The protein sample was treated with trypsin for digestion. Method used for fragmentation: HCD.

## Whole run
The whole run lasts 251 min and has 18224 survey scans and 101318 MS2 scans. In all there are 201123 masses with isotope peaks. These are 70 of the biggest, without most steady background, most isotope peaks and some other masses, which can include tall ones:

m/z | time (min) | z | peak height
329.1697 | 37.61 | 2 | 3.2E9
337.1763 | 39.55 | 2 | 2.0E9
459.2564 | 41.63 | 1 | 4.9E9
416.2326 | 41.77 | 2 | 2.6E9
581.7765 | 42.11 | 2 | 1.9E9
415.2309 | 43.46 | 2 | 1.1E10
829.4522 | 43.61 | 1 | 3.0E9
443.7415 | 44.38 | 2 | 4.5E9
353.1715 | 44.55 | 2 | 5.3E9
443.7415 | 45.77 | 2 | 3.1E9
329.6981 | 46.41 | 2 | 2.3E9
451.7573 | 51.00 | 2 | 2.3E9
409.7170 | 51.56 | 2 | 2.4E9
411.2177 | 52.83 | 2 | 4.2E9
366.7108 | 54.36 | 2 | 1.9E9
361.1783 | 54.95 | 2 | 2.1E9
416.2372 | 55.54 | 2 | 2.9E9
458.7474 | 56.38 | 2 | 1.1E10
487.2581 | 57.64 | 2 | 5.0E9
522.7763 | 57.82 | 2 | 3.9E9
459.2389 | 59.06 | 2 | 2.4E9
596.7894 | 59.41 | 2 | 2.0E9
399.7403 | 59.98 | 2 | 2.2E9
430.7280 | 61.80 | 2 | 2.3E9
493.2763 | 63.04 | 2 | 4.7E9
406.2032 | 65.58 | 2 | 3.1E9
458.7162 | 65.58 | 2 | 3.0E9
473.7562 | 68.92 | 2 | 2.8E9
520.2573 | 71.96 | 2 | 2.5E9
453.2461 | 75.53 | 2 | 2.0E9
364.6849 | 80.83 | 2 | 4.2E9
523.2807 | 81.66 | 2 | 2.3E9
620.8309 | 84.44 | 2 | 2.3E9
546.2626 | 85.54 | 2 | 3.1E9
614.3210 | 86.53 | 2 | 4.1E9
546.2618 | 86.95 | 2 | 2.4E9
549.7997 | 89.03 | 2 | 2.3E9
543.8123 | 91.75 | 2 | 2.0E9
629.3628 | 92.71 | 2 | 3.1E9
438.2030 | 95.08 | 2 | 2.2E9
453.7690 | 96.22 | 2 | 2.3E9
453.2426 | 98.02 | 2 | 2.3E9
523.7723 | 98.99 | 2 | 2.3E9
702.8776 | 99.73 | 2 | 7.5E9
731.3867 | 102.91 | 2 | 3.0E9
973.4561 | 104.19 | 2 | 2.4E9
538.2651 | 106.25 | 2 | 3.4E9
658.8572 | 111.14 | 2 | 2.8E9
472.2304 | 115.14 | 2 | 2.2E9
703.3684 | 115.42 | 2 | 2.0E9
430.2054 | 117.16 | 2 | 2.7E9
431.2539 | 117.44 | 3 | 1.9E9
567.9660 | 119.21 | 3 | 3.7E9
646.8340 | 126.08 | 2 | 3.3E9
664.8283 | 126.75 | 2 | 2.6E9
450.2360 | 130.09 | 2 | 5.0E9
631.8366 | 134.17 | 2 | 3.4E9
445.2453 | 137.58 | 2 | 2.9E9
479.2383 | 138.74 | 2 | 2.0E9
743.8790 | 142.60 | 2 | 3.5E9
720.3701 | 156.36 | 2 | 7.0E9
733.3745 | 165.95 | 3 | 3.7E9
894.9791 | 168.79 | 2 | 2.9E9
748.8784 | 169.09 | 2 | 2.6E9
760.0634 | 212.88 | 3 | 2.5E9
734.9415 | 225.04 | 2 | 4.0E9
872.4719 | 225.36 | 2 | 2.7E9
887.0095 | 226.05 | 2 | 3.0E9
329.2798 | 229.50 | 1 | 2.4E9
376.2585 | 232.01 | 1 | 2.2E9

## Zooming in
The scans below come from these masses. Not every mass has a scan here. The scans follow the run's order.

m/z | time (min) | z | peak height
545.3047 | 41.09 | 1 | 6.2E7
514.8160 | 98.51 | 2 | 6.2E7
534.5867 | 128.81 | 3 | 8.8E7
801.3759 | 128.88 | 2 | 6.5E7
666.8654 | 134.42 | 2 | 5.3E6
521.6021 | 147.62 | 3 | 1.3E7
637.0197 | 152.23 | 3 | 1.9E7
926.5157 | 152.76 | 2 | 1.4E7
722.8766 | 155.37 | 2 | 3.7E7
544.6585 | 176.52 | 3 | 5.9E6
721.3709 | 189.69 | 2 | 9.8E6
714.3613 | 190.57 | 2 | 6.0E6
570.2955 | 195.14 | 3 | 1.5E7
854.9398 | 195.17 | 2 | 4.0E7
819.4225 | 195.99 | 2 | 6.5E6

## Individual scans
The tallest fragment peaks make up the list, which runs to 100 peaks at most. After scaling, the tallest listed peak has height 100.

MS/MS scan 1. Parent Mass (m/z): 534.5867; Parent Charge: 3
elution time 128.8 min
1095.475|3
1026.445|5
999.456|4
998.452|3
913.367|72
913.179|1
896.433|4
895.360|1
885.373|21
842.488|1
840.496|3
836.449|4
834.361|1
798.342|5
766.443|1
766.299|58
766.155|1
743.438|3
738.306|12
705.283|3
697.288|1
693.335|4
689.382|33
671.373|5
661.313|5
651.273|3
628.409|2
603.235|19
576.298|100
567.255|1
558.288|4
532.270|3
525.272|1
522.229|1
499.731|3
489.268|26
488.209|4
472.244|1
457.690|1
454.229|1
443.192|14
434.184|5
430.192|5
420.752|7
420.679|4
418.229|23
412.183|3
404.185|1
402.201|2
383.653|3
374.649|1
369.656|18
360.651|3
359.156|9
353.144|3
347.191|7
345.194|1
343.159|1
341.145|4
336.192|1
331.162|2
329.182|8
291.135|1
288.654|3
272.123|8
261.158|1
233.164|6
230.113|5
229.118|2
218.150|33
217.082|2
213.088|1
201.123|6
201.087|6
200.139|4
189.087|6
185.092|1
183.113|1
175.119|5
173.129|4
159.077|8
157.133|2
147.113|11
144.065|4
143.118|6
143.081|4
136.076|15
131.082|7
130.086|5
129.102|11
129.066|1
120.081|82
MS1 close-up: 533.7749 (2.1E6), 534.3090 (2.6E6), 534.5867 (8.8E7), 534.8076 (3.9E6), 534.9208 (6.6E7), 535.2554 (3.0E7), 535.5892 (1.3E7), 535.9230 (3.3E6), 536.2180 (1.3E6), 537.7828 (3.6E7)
Matches: {"DTDRDYFLSAAEAK": "high, 99%"}
Fragment assignments: F immonium at 120.081 | y1-H2O at 129.102 | y1-NH3 at 130.086 | internal SA-CO at 131.082 | Y immonium at 136.076 | internal AA at 143.081 | y1 at 147.113 | internal SA at 159.077 | a2 at 189.087 | y2-H2O at 200.139 | internal AE at 201.087 | y2-NH3 at 201.123 | b2 at 217.082 | y2 at 218.150 | internal SAA at 230.113 | internal FL-CO at 233.164 | internal FL at 261.158 | internal AAE at 272.123 | y6++ at 288.654 | y3-H2O at 329.182 | y7-H2O++ at 336.192 | internal AAEA at 343.159 | y7++ at 345.194 | y3 at 347.191 | internal SAAE at 359.156 | b6-H2O++ at 374.649 | b6++ at 383.653 | y4 at 418.229 | y5-NH3 at 472.244 | b4 at 488.209 | y5 at 489.268 | y6-H2O at 558.288 | y6 at 576.298 | b5 at 603.235 | y7-H2O at 671.373 | y7 at 689.382 | y12++ at 693.335 | a6 at 738.306 | b6 at 766.299 | y8 at 836.449 | a7 at 885.373 | b7-H2O at 895.360 | b7 at 913.367 | a8 at 998.452 | a8 13C at 999.456 | b8 at 1026.445 | b9-H2O at 1095.475

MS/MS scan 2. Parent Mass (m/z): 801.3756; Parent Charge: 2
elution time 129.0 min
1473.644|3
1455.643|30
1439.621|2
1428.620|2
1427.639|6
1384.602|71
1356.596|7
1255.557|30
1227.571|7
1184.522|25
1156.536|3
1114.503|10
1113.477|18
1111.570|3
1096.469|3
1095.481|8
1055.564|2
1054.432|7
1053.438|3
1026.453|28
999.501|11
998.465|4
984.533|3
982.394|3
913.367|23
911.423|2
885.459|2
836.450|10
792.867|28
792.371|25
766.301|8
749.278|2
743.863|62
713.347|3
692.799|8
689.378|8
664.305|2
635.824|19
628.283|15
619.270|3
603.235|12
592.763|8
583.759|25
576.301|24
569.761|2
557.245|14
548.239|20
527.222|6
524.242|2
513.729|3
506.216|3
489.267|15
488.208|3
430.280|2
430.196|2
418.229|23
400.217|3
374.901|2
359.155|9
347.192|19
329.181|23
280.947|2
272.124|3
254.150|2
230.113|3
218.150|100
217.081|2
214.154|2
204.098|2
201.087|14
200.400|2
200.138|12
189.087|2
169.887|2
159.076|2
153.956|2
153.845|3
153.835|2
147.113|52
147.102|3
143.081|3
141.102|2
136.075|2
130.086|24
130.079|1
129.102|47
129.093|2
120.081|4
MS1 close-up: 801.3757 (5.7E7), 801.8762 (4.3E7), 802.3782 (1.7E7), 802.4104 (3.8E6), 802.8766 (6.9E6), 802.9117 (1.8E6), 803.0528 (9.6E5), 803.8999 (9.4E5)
Same neutral mass as scan 1, at another charge and at about the same time. The peaks in common include scan 1's y1, y2, y3, y4, y5, y6, y7 and y8.
Matches: {"DTDRDYFLSAAEAK": "high, 99%"}
Fragment assignments: F immonium at 120.081 | y1-H2O at 129.102 | y1-NH3 at 130.086 | Y immonium at 136.075 | internal AA at 143.081 | y1 at 147.113 | internal SA at 159.076 | a2 at 189.087 | y2-H2O at 200.138 | internal AE at 201.087 | b2 at 217.081 | y2 at 218.150 | internal SAA at 230.113 | internal AAE at 272.124 | y3-H2O at 329.181 | y3 at 347.192 | internal SAAE at 359.155 | y4-H2O at 400.217 | y4 at 418.229 | b4 at 488.208 | y5 at 489.267 | b8++ at 513.729 | b9-H2O++ at 548.239 | b9++ at 557.245 | y6 at 576.301 | b10-H2O++ at 583.759 | b10++ at 592.763 | b5 at 603.235 | b11++ at 628.283 | y11++ at 635.824 | y7 at 689.378 | b12++ at 692.799 | y13++ at 743.863 | b6-NH3 at 749.278 | b6 at 766.301 | prec-H2O++ at 792.371 | prec-NH3++ at 792.867 | y8 at 836.450 | b7 at 913.367 | b8 at 1026.453 | b9-H2O at 1095.481 | b9 at 1113.477 | b10 at 1184.522 | a11 at 1227.571 | b11 at 1255.557 | a12 at 1356.596 | b12 at 1384.602 | a13 at 1427.639 | b13 at 1455.643

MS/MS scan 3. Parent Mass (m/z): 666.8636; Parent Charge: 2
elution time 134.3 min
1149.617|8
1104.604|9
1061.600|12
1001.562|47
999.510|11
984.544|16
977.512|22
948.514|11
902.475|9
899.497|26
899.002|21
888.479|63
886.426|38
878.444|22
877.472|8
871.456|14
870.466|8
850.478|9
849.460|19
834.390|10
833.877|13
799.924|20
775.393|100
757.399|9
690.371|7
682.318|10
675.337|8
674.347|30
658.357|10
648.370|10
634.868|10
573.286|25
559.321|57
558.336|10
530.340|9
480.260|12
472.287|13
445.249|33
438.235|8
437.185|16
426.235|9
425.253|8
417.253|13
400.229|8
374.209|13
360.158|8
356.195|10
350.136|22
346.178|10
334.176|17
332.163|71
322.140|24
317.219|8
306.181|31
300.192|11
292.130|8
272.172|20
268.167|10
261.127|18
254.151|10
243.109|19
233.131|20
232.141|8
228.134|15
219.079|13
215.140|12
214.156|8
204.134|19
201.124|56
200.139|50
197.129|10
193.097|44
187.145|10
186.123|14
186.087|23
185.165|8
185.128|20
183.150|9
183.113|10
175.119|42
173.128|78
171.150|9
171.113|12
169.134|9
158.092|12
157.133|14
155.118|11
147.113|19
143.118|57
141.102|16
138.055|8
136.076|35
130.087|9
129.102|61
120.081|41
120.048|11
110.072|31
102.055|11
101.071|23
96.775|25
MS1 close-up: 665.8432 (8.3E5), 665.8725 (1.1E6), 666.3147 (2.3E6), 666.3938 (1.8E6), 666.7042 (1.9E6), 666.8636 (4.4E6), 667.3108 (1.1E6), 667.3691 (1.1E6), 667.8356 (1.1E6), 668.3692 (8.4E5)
Matches: {"LAM(ox)LLTDSPSIR": "high, 99%"}
Fragment assignments: a2 at 157.133 | y1-NH3 at 158.092 | y1 at 175.119 | b2 at 185.128 | b3-CH4SO at 268.167 | b3 at 332.163 | internal M(ox)LL at 374.209 | a4 at 417.253 | b4 at 445.249 | y4 at 472.287 | a5 at 530.340 | b5 at 558.336 | y5 at 559.321 | prec-CH4SO++ at 634.868 | y6 at 674.347 | y7 at 775.393 | y8-H2O at 870.466 | y8-NH3 at 871.456 | y8 at 888.479 | y9-NH3 at 984.544 | y9 at 1001.562

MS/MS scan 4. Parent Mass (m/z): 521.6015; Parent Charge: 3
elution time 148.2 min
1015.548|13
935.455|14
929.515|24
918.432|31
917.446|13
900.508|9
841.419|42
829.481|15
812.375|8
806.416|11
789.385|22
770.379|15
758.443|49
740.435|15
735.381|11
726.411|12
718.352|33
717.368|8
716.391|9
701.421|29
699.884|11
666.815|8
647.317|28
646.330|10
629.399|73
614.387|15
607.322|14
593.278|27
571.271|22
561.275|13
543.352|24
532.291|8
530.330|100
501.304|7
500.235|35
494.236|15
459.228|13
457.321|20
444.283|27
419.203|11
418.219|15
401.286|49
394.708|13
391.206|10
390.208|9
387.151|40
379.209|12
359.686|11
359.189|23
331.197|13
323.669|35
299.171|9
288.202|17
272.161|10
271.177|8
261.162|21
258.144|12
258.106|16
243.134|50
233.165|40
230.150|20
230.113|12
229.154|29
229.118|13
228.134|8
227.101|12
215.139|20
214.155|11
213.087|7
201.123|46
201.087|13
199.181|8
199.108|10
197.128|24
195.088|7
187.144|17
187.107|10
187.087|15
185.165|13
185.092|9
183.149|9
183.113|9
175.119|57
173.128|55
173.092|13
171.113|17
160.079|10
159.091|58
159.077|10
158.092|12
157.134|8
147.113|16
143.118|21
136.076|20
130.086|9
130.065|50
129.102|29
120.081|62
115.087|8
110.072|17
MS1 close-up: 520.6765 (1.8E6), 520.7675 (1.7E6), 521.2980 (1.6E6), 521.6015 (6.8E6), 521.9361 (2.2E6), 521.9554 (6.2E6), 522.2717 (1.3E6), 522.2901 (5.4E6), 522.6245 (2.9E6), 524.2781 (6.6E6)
Matches: {"EPGIHSPAQVEGWR": "fairly high, 90%"}
Fragment assignments: H immonium at 110.072 | y1-NH3 at 158.092 | W immonium at 159.091 | y1 at 175.119 | a2 at 199.108 | b2 at 227.101 | y5++ at 323.669 | y3 at 418.219 | b9++ at 459.228 | b12-NH3++ at 593.278 | y5 at 646.330 | y13++ at 717.368 | b7 at 718.352 | b8 at 789.385 | b9 at 917.446

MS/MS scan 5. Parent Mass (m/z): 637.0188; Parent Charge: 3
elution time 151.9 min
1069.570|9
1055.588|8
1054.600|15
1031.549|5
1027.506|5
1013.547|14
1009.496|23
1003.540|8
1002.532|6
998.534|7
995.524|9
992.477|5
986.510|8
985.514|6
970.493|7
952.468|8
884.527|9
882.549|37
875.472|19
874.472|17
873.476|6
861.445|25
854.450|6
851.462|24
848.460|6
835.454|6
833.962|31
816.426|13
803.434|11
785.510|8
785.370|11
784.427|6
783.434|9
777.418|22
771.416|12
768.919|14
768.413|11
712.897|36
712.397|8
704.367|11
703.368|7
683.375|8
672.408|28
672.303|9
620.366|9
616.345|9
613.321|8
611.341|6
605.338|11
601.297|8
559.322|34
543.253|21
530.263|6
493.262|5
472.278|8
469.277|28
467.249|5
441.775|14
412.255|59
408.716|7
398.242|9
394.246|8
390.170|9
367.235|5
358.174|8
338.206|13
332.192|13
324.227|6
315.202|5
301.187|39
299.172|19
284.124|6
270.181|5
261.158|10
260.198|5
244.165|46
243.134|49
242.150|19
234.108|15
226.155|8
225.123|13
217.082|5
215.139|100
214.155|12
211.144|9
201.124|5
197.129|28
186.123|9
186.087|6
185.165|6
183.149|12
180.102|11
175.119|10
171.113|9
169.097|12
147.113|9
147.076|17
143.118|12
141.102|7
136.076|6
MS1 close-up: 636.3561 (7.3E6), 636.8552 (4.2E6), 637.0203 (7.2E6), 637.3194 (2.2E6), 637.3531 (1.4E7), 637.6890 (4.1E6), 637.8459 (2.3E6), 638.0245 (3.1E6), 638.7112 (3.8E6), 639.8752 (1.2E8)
Matches: {"EILEGQK(cam)GDPLLFPAPK": "medium, 65%", "EILEGQKGD(cam)PLLFPAPK": "very low, 5%"}
Fragment assignments, assuming the first: internal PA-CO at 141.102 | y1 at 147.113 | internal PA at 169.097 | internal PL-CO at 183.149 | internal GQ at 186.087 | internal PL at 211.144 | a2 at 215.139 | b2-H2O at 225.123 | y2-H2O at 226.155 | b2 at 243.134 | y2 at 244.165 | internal LF at 261.158 | y3 at 315.202 | internal PLL at 324.227 | b3-H2O at 338.206 | internal K(cam)GD at 358.174 | y4-H2O at 394.246 | y4 at 412.255 | y8++ at 441.775 | b4-H2O at 467.249 | y5 at 559.322 | y6 at 672.408 | y13++ at 712.897 | y14-H2O++ at 768.413 | y14-H2O++ 13C at 768.919 | y14++ at 777.418 | y15++ at 833.962 | y8 at 882.549 | b9-H2O at 1009.496 | b9 at 1027.506 | y10 at 1054.600

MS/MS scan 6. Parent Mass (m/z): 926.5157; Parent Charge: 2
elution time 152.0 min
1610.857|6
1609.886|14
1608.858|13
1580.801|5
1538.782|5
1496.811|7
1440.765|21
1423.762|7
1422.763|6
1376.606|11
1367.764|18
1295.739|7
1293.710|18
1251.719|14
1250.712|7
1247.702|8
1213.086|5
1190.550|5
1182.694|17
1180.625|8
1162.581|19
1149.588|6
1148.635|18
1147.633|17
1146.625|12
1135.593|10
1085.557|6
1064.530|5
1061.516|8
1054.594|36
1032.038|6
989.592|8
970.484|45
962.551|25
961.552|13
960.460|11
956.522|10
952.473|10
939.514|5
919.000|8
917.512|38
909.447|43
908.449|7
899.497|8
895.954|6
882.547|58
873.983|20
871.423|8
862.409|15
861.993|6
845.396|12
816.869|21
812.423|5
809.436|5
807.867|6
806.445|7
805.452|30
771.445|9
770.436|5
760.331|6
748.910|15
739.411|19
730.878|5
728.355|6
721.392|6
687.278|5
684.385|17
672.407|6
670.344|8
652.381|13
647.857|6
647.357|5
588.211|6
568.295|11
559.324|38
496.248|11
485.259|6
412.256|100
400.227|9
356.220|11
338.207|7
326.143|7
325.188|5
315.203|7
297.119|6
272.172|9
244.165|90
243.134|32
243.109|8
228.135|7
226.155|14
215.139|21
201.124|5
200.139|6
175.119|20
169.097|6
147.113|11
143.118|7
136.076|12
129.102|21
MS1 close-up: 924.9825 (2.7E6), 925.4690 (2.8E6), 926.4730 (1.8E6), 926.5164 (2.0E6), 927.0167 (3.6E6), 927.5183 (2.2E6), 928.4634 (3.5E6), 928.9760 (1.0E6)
Matches: {"EILEGQKGDPLLFPAPK": "high, 99%"}
Fragment assignments: y1-H2O at 129.102 | y1 at 147.113 | internal PA at 169.097 | a2 at 215.139 | y2-H2O at 226.155 | b2 at 243.134 | y2 at 244.165 | y3 at 315.203 | b3-H2O at 338.207 | b3 at 356.220 | y4 at 412.256 | b4 at 485.259 | y5 at 559.324 | b12++ at 647.357 | b12++ 13C at 647.857 | b6 at 670.344 | y6 at 672.407 | y13++ at 684.385 | y14++ at 748.910 | y15++ at 805.452 | y16++ at 861.993 | y8 at 882.547 | prec-H2O++ at 917.512 | b9-H2O at 952.473 | b9 at 970.484 | y10 at 1054.594 | b11 at 1180.625 | y11 at 1182.694 | b12 at 1293.710 | y13 at 1367.764 | b13-H2O at 1422.763 | b13-NH3 at 1423.762 | b13 at 1440.765 | y14 at 1496.811 | b15 at 1608.858 | y15 at 1609.886

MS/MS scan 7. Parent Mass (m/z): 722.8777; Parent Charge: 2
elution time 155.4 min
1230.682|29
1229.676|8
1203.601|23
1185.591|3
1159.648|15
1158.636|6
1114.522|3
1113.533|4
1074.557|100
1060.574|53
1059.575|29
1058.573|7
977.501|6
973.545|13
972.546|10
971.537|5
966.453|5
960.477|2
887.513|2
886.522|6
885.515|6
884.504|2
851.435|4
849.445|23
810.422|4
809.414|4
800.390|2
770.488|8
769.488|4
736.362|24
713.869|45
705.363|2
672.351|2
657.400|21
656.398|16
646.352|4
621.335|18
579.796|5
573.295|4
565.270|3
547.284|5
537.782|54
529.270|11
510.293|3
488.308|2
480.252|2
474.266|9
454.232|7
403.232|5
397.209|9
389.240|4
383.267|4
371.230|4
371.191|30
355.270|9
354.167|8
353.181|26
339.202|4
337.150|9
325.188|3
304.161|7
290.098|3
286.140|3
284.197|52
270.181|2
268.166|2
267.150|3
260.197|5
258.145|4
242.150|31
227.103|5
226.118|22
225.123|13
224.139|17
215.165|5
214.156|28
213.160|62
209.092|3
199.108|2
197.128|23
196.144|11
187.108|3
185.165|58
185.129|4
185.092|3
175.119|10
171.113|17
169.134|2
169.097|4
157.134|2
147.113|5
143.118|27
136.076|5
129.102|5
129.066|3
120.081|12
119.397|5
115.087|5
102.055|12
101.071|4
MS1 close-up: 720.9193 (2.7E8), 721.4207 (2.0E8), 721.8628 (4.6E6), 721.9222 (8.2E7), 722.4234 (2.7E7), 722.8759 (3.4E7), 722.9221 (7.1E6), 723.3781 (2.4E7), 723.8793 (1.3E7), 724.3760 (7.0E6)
Matches: {"QLEPQLDFAVER": "high, 99%"}
Fragment assignments: a1 at 101.071 | E immonium at 102.055 | F immonium at 120.081 | internal AV-CO at 143.118 | internal AV at 171.113 | y1 at 175.119 | internal EP-CO at 199.108 | internal EP-H2O at 209.092 | a2 at 214.156 | b2-H2O at 224.139 | b2-NH3 at 225.123 | internal PQ at 226.118 | internal EP at 227.103 | b2 at 242.150 | y2 at 304.161 | internal PQL at 339.202 | b3-H2O at 353.181 | b3-NH3 at 354.167 | b3 at 371.191 | y3 at 403.232 | internal PQLD at 454.232 | y4 at 474.266 | y8-H2O++ at 480.252 | y9-NH3++ at 529.270 | y9++ at 537.782 | y5 at 621.335 | prec-H2O++ at 713.869 | y6 at 736.362 | y7 at 849.445 | y8-NH3 at 960.477 | y8 at 977.501 | y9 at 1074.557 | y10-H2O at 1185.591 | y10 at 1203.601

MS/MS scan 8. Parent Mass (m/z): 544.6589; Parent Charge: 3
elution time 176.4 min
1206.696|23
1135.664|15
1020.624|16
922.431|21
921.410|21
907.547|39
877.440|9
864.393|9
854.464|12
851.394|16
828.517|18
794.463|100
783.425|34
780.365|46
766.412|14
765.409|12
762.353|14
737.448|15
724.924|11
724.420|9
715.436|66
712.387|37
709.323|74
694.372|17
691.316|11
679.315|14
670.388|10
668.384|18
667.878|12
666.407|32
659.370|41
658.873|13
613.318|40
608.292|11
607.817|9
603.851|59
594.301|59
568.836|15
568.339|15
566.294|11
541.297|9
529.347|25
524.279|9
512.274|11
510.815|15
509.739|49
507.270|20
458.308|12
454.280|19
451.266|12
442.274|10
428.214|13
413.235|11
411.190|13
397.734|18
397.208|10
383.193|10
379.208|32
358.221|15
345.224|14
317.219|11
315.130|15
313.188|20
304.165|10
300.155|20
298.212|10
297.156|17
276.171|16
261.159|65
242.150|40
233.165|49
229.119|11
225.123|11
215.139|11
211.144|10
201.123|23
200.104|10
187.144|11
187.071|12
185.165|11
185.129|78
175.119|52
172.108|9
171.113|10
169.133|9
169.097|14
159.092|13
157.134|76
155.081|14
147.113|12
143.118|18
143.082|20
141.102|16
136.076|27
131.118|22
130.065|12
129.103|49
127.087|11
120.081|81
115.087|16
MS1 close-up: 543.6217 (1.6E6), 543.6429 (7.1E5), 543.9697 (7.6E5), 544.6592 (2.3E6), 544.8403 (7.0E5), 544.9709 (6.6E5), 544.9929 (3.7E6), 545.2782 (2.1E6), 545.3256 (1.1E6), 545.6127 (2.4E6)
Matches: {"IALQADLLGAHALGIR": "high, 99%"}
Fragment assignments: a2 at 157.134 | y1 at 175.119 | b2 at 185.129 | internal LGA at 242.150 | b3 at 298.212 | internal ADL at 300.155 | internal ALQ at 313.188 | internal QAD at 315.130 | y3 at 345.224 | internal LGAH at 379.208 | y8++ at 397.734 | internal LQAD at 428.214 | y9++ at 454.280 | y4 at 458.308 | y10++ at 510.815 | y5 at 529.347 | y11++ at 568.339 | y11++ 13C at 568.836 | y12++ at 603.851 | y13-H2O++ at 658.873 | y13-NH3++ at 659.370 | y6 at 666.407 | y13++ at 667.878 | y13++ 13C at 668.384 | y14++ at 724.420 | y14++ 13C at 724.924 | y7 at 737.448 | y8 at 794.463 | y9 at 907.547 | y10 at 1020.624 | y11 at 1135.664 | y12 at 1206.696

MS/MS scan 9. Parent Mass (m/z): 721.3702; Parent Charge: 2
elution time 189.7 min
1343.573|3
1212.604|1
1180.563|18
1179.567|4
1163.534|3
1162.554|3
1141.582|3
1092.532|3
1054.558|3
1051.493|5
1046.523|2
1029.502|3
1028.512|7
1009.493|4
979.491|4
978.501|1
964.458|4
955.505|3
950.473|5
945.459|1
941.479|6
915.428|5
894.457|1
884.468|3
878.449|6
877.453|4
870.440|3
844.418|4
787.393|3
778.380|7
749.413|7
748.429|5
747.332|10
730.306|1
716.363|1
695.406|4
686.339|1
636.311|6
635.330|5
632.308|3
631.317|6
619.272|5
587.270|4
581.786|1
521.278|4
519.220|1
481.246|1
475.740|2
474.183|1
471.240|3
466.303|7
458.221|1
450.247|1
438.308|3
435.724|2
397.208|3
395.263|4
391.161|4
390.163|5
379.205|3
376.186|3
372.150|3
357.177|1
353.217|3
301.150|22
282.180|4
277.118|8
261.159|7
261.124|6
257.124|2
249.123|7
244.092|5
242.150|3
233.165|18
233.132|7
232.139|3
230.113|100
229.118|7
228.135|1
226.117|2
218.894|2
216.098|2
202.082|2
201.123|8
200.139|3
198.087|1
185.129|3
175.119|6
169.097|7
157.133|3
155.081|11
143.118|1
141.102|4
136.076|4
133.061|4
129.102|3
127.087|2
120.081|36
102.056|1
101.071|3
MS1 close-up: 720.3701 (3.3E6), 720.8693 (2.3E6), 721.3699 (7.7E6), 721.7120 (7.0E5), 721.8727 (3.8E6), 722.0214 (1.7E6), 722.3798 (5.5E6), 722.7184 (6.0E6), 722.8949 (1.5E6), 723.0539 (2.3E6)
Matches: {"DLFDQQPALIAPGG": "high, 99%"}
Fragment assignments: Q immonium at 101.071 | F immonium at 120.081 | y2 at 133.061 | a2 at 201.123 | internal APG at 226.117 | b2 at 229.118 | y3 at 230.113 | internal PAL at 282.180 | y4 at 301.150 | internal DQQ at 372.150 | b3 at 376.186 | internal FDQ at 391.161 | internal PALI at 395.263 | internal PALIA at 466.303 | internal FDQQ at 519.220 | b5 at 619.272 | y8 at 695.406 | b6-NH3 at 730.306 | b6 at 747.332 | b8 at 915.428 | b9 at 1028.512 | b10 at 1141.582

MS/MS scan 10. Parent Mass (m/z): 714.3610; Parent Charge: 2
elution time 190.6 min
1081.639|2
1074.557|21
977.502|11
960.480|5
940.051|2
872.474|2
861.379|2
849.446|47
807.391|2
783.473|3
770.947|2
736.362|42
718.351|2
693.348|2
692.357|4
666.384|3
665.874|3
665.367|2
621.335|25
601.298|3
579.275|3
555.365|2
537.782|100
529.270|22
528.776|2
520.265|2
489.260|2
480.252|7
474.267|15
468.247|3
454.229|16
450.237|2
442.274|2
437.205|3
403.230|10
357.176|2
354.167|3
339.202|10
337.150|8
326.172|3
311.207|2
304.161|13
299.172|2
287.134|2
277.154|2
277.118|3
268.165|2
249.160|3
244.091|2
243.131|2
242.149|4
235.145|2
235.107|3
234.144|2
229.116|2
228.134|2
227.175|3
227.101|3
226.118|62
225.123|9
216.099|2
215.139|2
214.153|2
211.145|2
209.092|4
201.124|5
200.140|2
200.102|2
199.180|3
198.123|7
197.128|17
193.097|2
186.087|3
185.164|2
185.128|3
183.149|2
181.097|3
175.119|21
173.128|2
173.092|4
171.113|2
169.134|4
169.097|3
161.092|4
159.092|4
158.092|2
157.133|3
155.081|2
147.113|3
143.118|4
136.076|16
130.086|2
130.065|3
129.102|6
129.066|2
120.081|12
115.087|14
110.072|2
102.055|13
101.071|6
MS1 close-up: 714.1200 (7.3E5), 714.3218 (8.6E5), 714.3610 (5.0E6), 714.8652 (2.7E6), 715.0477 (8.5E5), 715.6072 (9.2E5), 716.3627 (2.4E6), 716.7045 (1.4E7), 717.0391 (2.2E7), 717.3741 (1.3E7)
Relative to scan 7, the neutral mass is about 17.03 Da lighter. Recurring here: scan 7's y3, y4, y5, y6, y7, y8, y9 and y9++. Moved by the same mass: that scan's b2 to 225.123, b3 to 354.167.
Matches: {"(pyro)-QLEPQLDFAVER": "high, 99%"}
Fragment assignments: Q immonium at 101.071 | E immonium at 102.055 | F immonium at 120.081 | internal AV-CO at 143.118 | y1-NH3 at 158.092 | internal AV at 171.113 | y1 at 175.119 | a2 at 197.128 | internal PQ-CO at 198.123 | internal LD-CO at 201.124 | internal EP-H2O at 209.092 | internal QL-CO at 214.153 | b2 at 225.123 | internal PQ at 226.118 | internal EP at 227.101 | internal LD at 229.116 | internal QL at 242.149 | y2-NH3 at 287.134 | y2 at 304.161 | a3 at 326.172 | internal PQL at 339.202 | b3 at 354.167 | internal QLD at 357.176 | y3 at 403.230 | internal PQLD at 454.229 | internal LEPQ at 468.247 | y4 at 474.267 | y8-H2O++ at 480.252 | y8++ at 489.260 | y9-H2O++ at 528.776 | y9-NH3++ at 529.270 | y9++ at 537.782 | b5 at 579.275 | internal PQLDF at 601.298 | y5 at 621.335 | b6 at 692.357 | y6-H2O at 718.351 | y6 at 736.362 | b7 at 807.391 | y7 at 849.446 | y8-NH3 at 960.480 | y8 at 977.502 | y9 at 1074.557

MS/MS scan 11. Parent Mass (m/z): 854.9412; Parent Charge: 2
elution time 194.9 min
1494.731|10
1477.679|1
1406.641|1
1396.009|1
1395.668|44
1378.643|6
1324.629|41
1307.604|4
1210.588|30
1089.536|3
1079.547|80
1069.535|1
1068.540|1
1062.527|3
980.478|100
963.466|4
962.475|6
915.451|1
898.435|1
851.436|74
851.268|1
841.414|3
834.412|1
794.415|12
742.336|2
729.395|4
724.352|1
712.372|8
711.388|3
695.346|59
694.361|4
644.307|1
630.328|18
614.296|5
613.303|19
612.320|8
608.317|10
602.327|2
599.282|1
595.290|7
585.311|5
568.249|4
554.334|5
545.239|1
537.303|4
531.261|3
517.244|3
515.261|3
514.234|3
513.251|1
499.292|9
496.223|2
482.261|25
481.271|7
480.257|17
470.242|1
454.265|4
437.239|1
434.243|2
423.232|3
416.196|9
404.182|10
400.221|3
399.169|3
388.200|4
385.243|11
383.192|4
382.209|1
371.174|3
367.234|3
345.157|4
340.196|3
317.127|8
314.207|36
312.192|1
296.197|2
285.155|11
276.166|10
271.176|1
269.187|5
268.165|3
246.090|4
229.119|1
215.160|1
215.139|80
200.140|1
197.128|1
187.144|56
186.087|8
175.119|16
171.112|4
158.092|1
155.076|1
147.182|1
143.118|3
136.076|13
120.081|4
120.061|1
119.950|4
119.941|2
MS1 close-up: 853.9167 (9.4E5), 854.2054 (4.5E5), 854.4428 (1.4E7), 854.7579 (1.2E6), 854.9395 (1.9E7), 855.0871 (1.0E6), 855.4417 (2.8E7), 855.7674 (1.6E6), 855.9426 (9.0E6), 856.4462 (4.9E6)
Matches: {"TLVANMVEGVSQGFTR": "high, 99%"}
Fragment assignments: F immonium at 120.081 | internal VA-CO at 143.118 | y1-NH3 at 158.092 | internal VA at 171.112 | y1 at 175.119 | internal AN at 186.087 | a2 at 187.144 | b2-H2O at 197.128 | b2 at 215.139 | internal VE at 229.119 | internal NM at 246.090 | y2 at 276.166 | internal VAN at 285.155 | b3-H2O at 296.197 | b3 at 314.207 | internal ANM at 317.127 | internal NMV at 345.157 | b4-H2O at 367.234 | b4 at 385.243 | internal VANM at 416.196 | y3 at 423.232 | y4 at 480.257 | b5-NH3 at 482.261 | b5 at 499.292 | y5 at 608.317 | b6-H2O at 612.320 | b6-NH3 at 613.303 | b6 at 630.328 | y6 at 695.346 | b7-H2O at 711.388 | b7-NH3 at 712.372 | b7 at 729.395 | y7 at 794.415 | y8-NH3 at 834.412 | b8-NH3 at 841.414 | y8 at 851.436 | b9-NH3 at 898.435 | b9 at 915.451 | y9-H2O at 962.475 | y9 at 980.478 | y10-NH3 at 1062.527 | y10 at 1079.547 | y11 at 1210.588 | y12-NH3 at 1307.604 | y12 at 1324.629 | y13-NH3 at 1378.643 | y13 at 1395.668 | y14 at 1494.731

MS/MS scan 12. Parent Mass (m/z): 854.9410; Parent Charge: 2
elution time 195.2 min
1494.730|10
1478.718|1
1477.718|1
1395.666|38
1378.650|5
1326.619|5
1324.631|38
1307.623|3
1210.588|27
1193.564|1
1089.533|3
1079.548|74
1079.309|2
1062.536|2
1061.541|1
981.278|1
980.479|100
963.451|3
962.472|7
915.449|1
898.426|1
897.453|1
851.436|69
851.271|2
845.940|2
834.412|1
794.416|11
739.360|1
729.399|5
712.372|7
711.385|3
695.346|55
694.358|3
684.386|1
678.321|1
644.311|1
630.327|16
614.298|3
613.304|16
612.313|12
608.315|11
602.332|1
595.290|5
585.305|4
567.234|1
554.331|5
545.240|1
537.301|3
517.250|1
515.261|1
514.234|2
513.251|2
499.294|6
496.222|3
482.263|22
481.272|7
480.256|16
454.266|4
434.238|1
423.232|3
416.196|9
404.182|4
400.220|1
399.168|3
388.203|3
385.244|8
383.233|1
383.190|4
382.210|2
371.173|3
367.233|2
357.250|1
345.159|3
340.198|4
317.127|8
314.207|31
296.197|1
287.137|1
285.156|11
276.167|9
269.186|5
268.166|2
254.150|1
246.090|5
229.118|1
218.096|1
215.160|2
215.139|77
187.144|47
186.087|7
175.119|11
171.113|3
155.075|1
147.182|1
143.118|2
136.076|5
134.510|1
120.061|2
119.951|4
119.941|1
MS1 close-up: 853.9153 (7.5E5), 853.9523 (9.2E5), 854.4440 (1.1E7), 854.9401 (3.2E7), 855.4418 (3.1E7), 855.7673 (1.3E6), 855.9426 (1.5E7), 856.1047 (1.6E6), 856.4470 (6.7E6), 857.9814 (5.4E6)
The same precursor as scan 11 and at about the same time. Shared peaks include that scan's y7, y8, y9, y10, y11, y12, y13 and y14.
Matches: {"TLVANMVEGVSQGFTR": "high, 99%"}
Fragment assignments: internal VA-CO at 143.118 | internal VA at 171.113 | y1 at 175.119 | internal AN at 186.087 | a2 at 187.144 | b2 at 215.139 | internal NM-CO at 218.096 | internal VE at 229.118 | internal NM at 246.090 | y2 at 276.167 | internal VAN at 285.156 | b3-H2O at 296.197 | b3 at 314.207 | internal ANM at 317.127 | internal NMV at 345.159 | a4 at 357.250 | b4-H2O at 367.233 | b4 at 385.244 | internal VANM at 416.196 | y3 at 423.232 | y4 at 480.256 | b5-H2O at 481.272 | b5-NH3 at 482.263 | a6 at 602.332 | y5 at 608.315 | b6-H2O at 612.313 | b6-NH3 at 613.304 | b6 at 630.327 | y6-NH3 at 678.321 | y6 at 695.346 | b7-H2O at 711.385 | b7-NH3 at 712.372 | b7 at 729.399 | y14-NH3++ at 739.360 | y7 at 794.416 | y8-NH3 at 834.412 | prec-H2O++ at 845.940 | y8 at 851.436 | b9-H2O at 897.453 | b9-NH3 at 898.426 | y9-H2O at 962.472 | y9-NH3 at 963.451 | y9 at 980.479 | y10-H2O at 1061.541 | y10-H2O 13C at 1062.536 | y10 at 1079.548 | y11-NH3 at 1193.564 | y11 at 1210.588 | y12 at 1324.631 | y13-NH3 at 1378.650 | y13 at 1395.666 | y14-NH3 at 1477.718 | y14-NH3 13C at 1478.718 | y14 at 1494.730

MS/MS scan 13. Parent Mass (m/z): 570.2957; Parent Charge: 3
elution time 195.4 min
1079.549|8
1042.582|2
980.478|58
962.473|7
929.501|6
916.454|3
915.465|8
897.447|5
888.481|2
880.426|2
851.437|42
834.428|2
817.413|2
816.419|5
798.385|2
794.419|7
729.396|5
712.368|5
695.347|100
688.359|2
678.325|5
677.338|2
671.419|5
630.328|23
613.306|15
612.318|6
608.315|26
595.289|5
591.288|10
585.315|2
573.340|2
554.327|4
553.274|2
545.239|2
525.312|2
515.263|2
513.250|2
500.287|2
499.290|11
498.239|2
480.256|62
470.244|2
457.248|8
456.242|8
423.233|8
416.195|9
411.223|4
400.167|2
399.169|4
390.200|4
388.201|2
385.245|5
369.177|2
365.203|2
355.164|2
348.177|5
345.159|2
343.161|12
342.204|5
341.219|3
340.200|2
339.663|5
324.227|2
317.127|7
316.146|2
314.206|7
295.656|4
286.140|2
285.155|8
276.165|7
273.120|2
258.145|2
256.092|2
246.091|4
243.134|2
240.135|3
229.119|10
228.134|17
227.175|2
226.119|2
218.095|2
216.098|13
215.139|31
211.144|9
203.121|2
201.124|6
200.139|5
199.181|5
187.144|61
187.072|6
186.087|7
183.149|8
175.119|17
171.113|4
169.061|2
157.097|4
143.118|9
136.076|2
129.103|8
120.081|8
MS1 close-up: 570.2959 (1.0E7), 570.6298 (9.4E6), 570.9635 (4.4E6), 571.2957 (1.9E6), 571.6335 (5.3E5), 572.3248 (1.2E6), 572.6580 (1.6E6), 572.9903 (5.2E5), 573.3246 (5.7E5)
The same neutral mass as scan 12, at another charge and at about the same time. Recurring here: scan 12's y3, y4, y5, y6, y7, y8, y9 and y10.
Matches: {"TLVANMVEGVSQGFTR": "high, 99%"}
Fragment assignments: F immonium at 120.081 | internal GV-CO at 129.103 | internal VA-CO at 143.118 | internal GV at 157.097 | internal EG-H2O at 169.061 | internal VA at 171.113 | y1 at 175.119 | internal AN at 186.087 | internal EG at 187.072 | a2 at 187.144 | internal VE-CO at 201.124 | b2 at 215.139 | internal SQ at 216.098 | internal NM-CO at 218.095 | internal VE at 229.119 | internal NM at 246.091 | internal SQG at 273.120 | y2 at 276.165 | internal VAN at 285.155 | internal VEG at 286.140 | y5-H2O++ at 295.656 | b3 at 314.206 | internal ANM at 317.127 | y6-NH3++ at 339.663 | internal NMV at 345.159 | y6++ at 348.177 | b4 at 385.245 | internal VANM at 416.195 | y3 at 423.233 | y4 at 480.256 | b5 at 499.290 | y5-NH3 at 591.288 | y5 at 608.315 | b6-H2O at 612.318 | b6-NH3 at 613.306 | b6 at 630.328 | y6-H2O at 677.338 | y6-NH3 at 678.325 | y6 at 695.347 | b7-NH3 at 712.368 | b7 at 729.396 | y7 at 794.419 | y8 at 851.437 | b9-H2O at 897.447 | b9 at 915.465 | y9-H2O at 962.473 | y9 at 980.478 | y10 at 1079.549

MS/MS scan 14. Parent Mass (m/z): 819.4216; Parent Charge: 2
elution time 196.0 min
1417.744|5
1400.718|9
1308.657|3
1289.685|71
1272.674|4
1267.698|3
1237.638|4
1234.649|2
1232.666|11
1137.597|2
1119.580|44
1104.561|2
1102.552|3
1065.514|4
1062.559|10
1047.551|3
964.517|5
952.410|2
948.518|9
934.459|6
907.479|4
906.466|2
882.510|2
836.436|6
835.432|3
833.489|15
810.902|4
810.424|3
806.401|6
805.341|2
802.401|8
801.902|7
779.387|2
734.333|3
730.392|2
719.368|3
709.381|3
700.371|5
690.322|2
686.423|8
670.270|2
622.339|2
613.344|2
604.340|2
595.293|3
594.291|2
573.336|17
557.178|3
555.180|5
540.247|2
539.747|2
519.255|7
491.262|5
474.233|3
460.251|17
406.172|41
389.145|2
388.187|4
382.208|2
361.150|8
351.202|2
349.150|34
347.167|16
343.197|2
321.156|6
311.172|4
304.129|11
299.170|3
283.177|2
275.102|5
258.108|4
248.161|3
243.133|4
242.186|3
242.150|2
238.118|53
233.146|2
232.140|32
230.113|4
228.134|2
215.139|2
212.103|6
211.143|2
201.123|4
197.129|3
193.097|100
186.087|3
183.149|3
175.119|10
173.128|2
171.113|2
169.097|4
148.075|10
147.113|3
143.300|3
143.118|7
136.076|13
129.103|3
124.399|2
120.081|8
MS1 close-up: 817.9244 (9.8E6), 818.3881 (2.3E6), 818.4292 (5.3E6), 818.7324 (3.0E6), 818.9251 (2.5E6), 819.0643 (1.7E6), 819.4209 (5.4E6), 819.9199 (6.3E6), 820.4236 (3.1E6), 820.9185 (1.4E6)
Matches: {"(cam)-YQGLGNDFLLLDGR": "fairly high, 90%"}
Fragment assignments: F immonium at 120.081 | Y immonium at 136.076 | internal GL-CO at 143.118 | internal GL at 171.113 | y1 at 175.119 | internal QG at 186.087 | a1 at 193.097 | internal GLG at 228.134 | y2 at 232.140 | y2 13C at 233.146 | internal QGL at 299.170 | a2 at 321.156 | y3 at 347.167 | b2 at 349.150 | b3-NH3 at 389.145 | b3 at 406.172 | y4 at 460.251 | a4 at 491.262 | b4 at 519.255 | y5 at 573.336 | y6 at 686.423 | b6 at 690.322 | y13-H2O++ at 700.371 | y13++ at 709.381 | b7 at 805.341 | prec-NH3++ at 810.902 | y7 at 833.489 | y8 at 948.518 | b8 at 952.410 | y9 at 1062.559 | y10-NH3 at 1102.552 | y10 at 1119.580 | y11 at 1232.666 | y12 at 1289.685 | y13-NH3 at 1400.718 | y13 at 1417.744

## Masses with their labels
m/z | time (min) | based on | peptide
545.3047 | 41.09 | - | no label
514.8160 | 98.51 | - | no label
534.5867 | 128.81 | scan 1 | DTDRDYFLSAAEAK
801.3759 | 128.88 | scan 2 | DTDRDYFLSAAEAK
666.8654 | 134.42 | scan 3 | LAM(ox)LLTDSPSIR
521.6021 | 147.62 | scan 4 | EPGIHSPAQVEGWR
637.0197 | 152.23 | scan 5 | EILEGQK(cam)GDPLLFPAPK (uncertain)
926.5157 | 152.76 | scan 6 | EILEGQKGDPLLFPAPK
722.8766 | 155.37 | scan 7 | QLEPQLDFAVER
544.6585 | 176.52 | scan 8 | IALQADLLGAHALGIR
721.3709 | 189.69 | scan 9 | DLFDQQPALIAPGG
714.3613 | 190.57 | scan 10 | (pyro)-QLEPQLDFAVER
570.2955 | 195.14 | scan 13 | TLVANMVEGVSQGFTR
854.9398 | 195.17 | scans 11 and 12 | TLVANMVEGVSQGFTR
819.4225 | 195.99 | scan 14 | (cam)-YQGLGNDFLLLDGR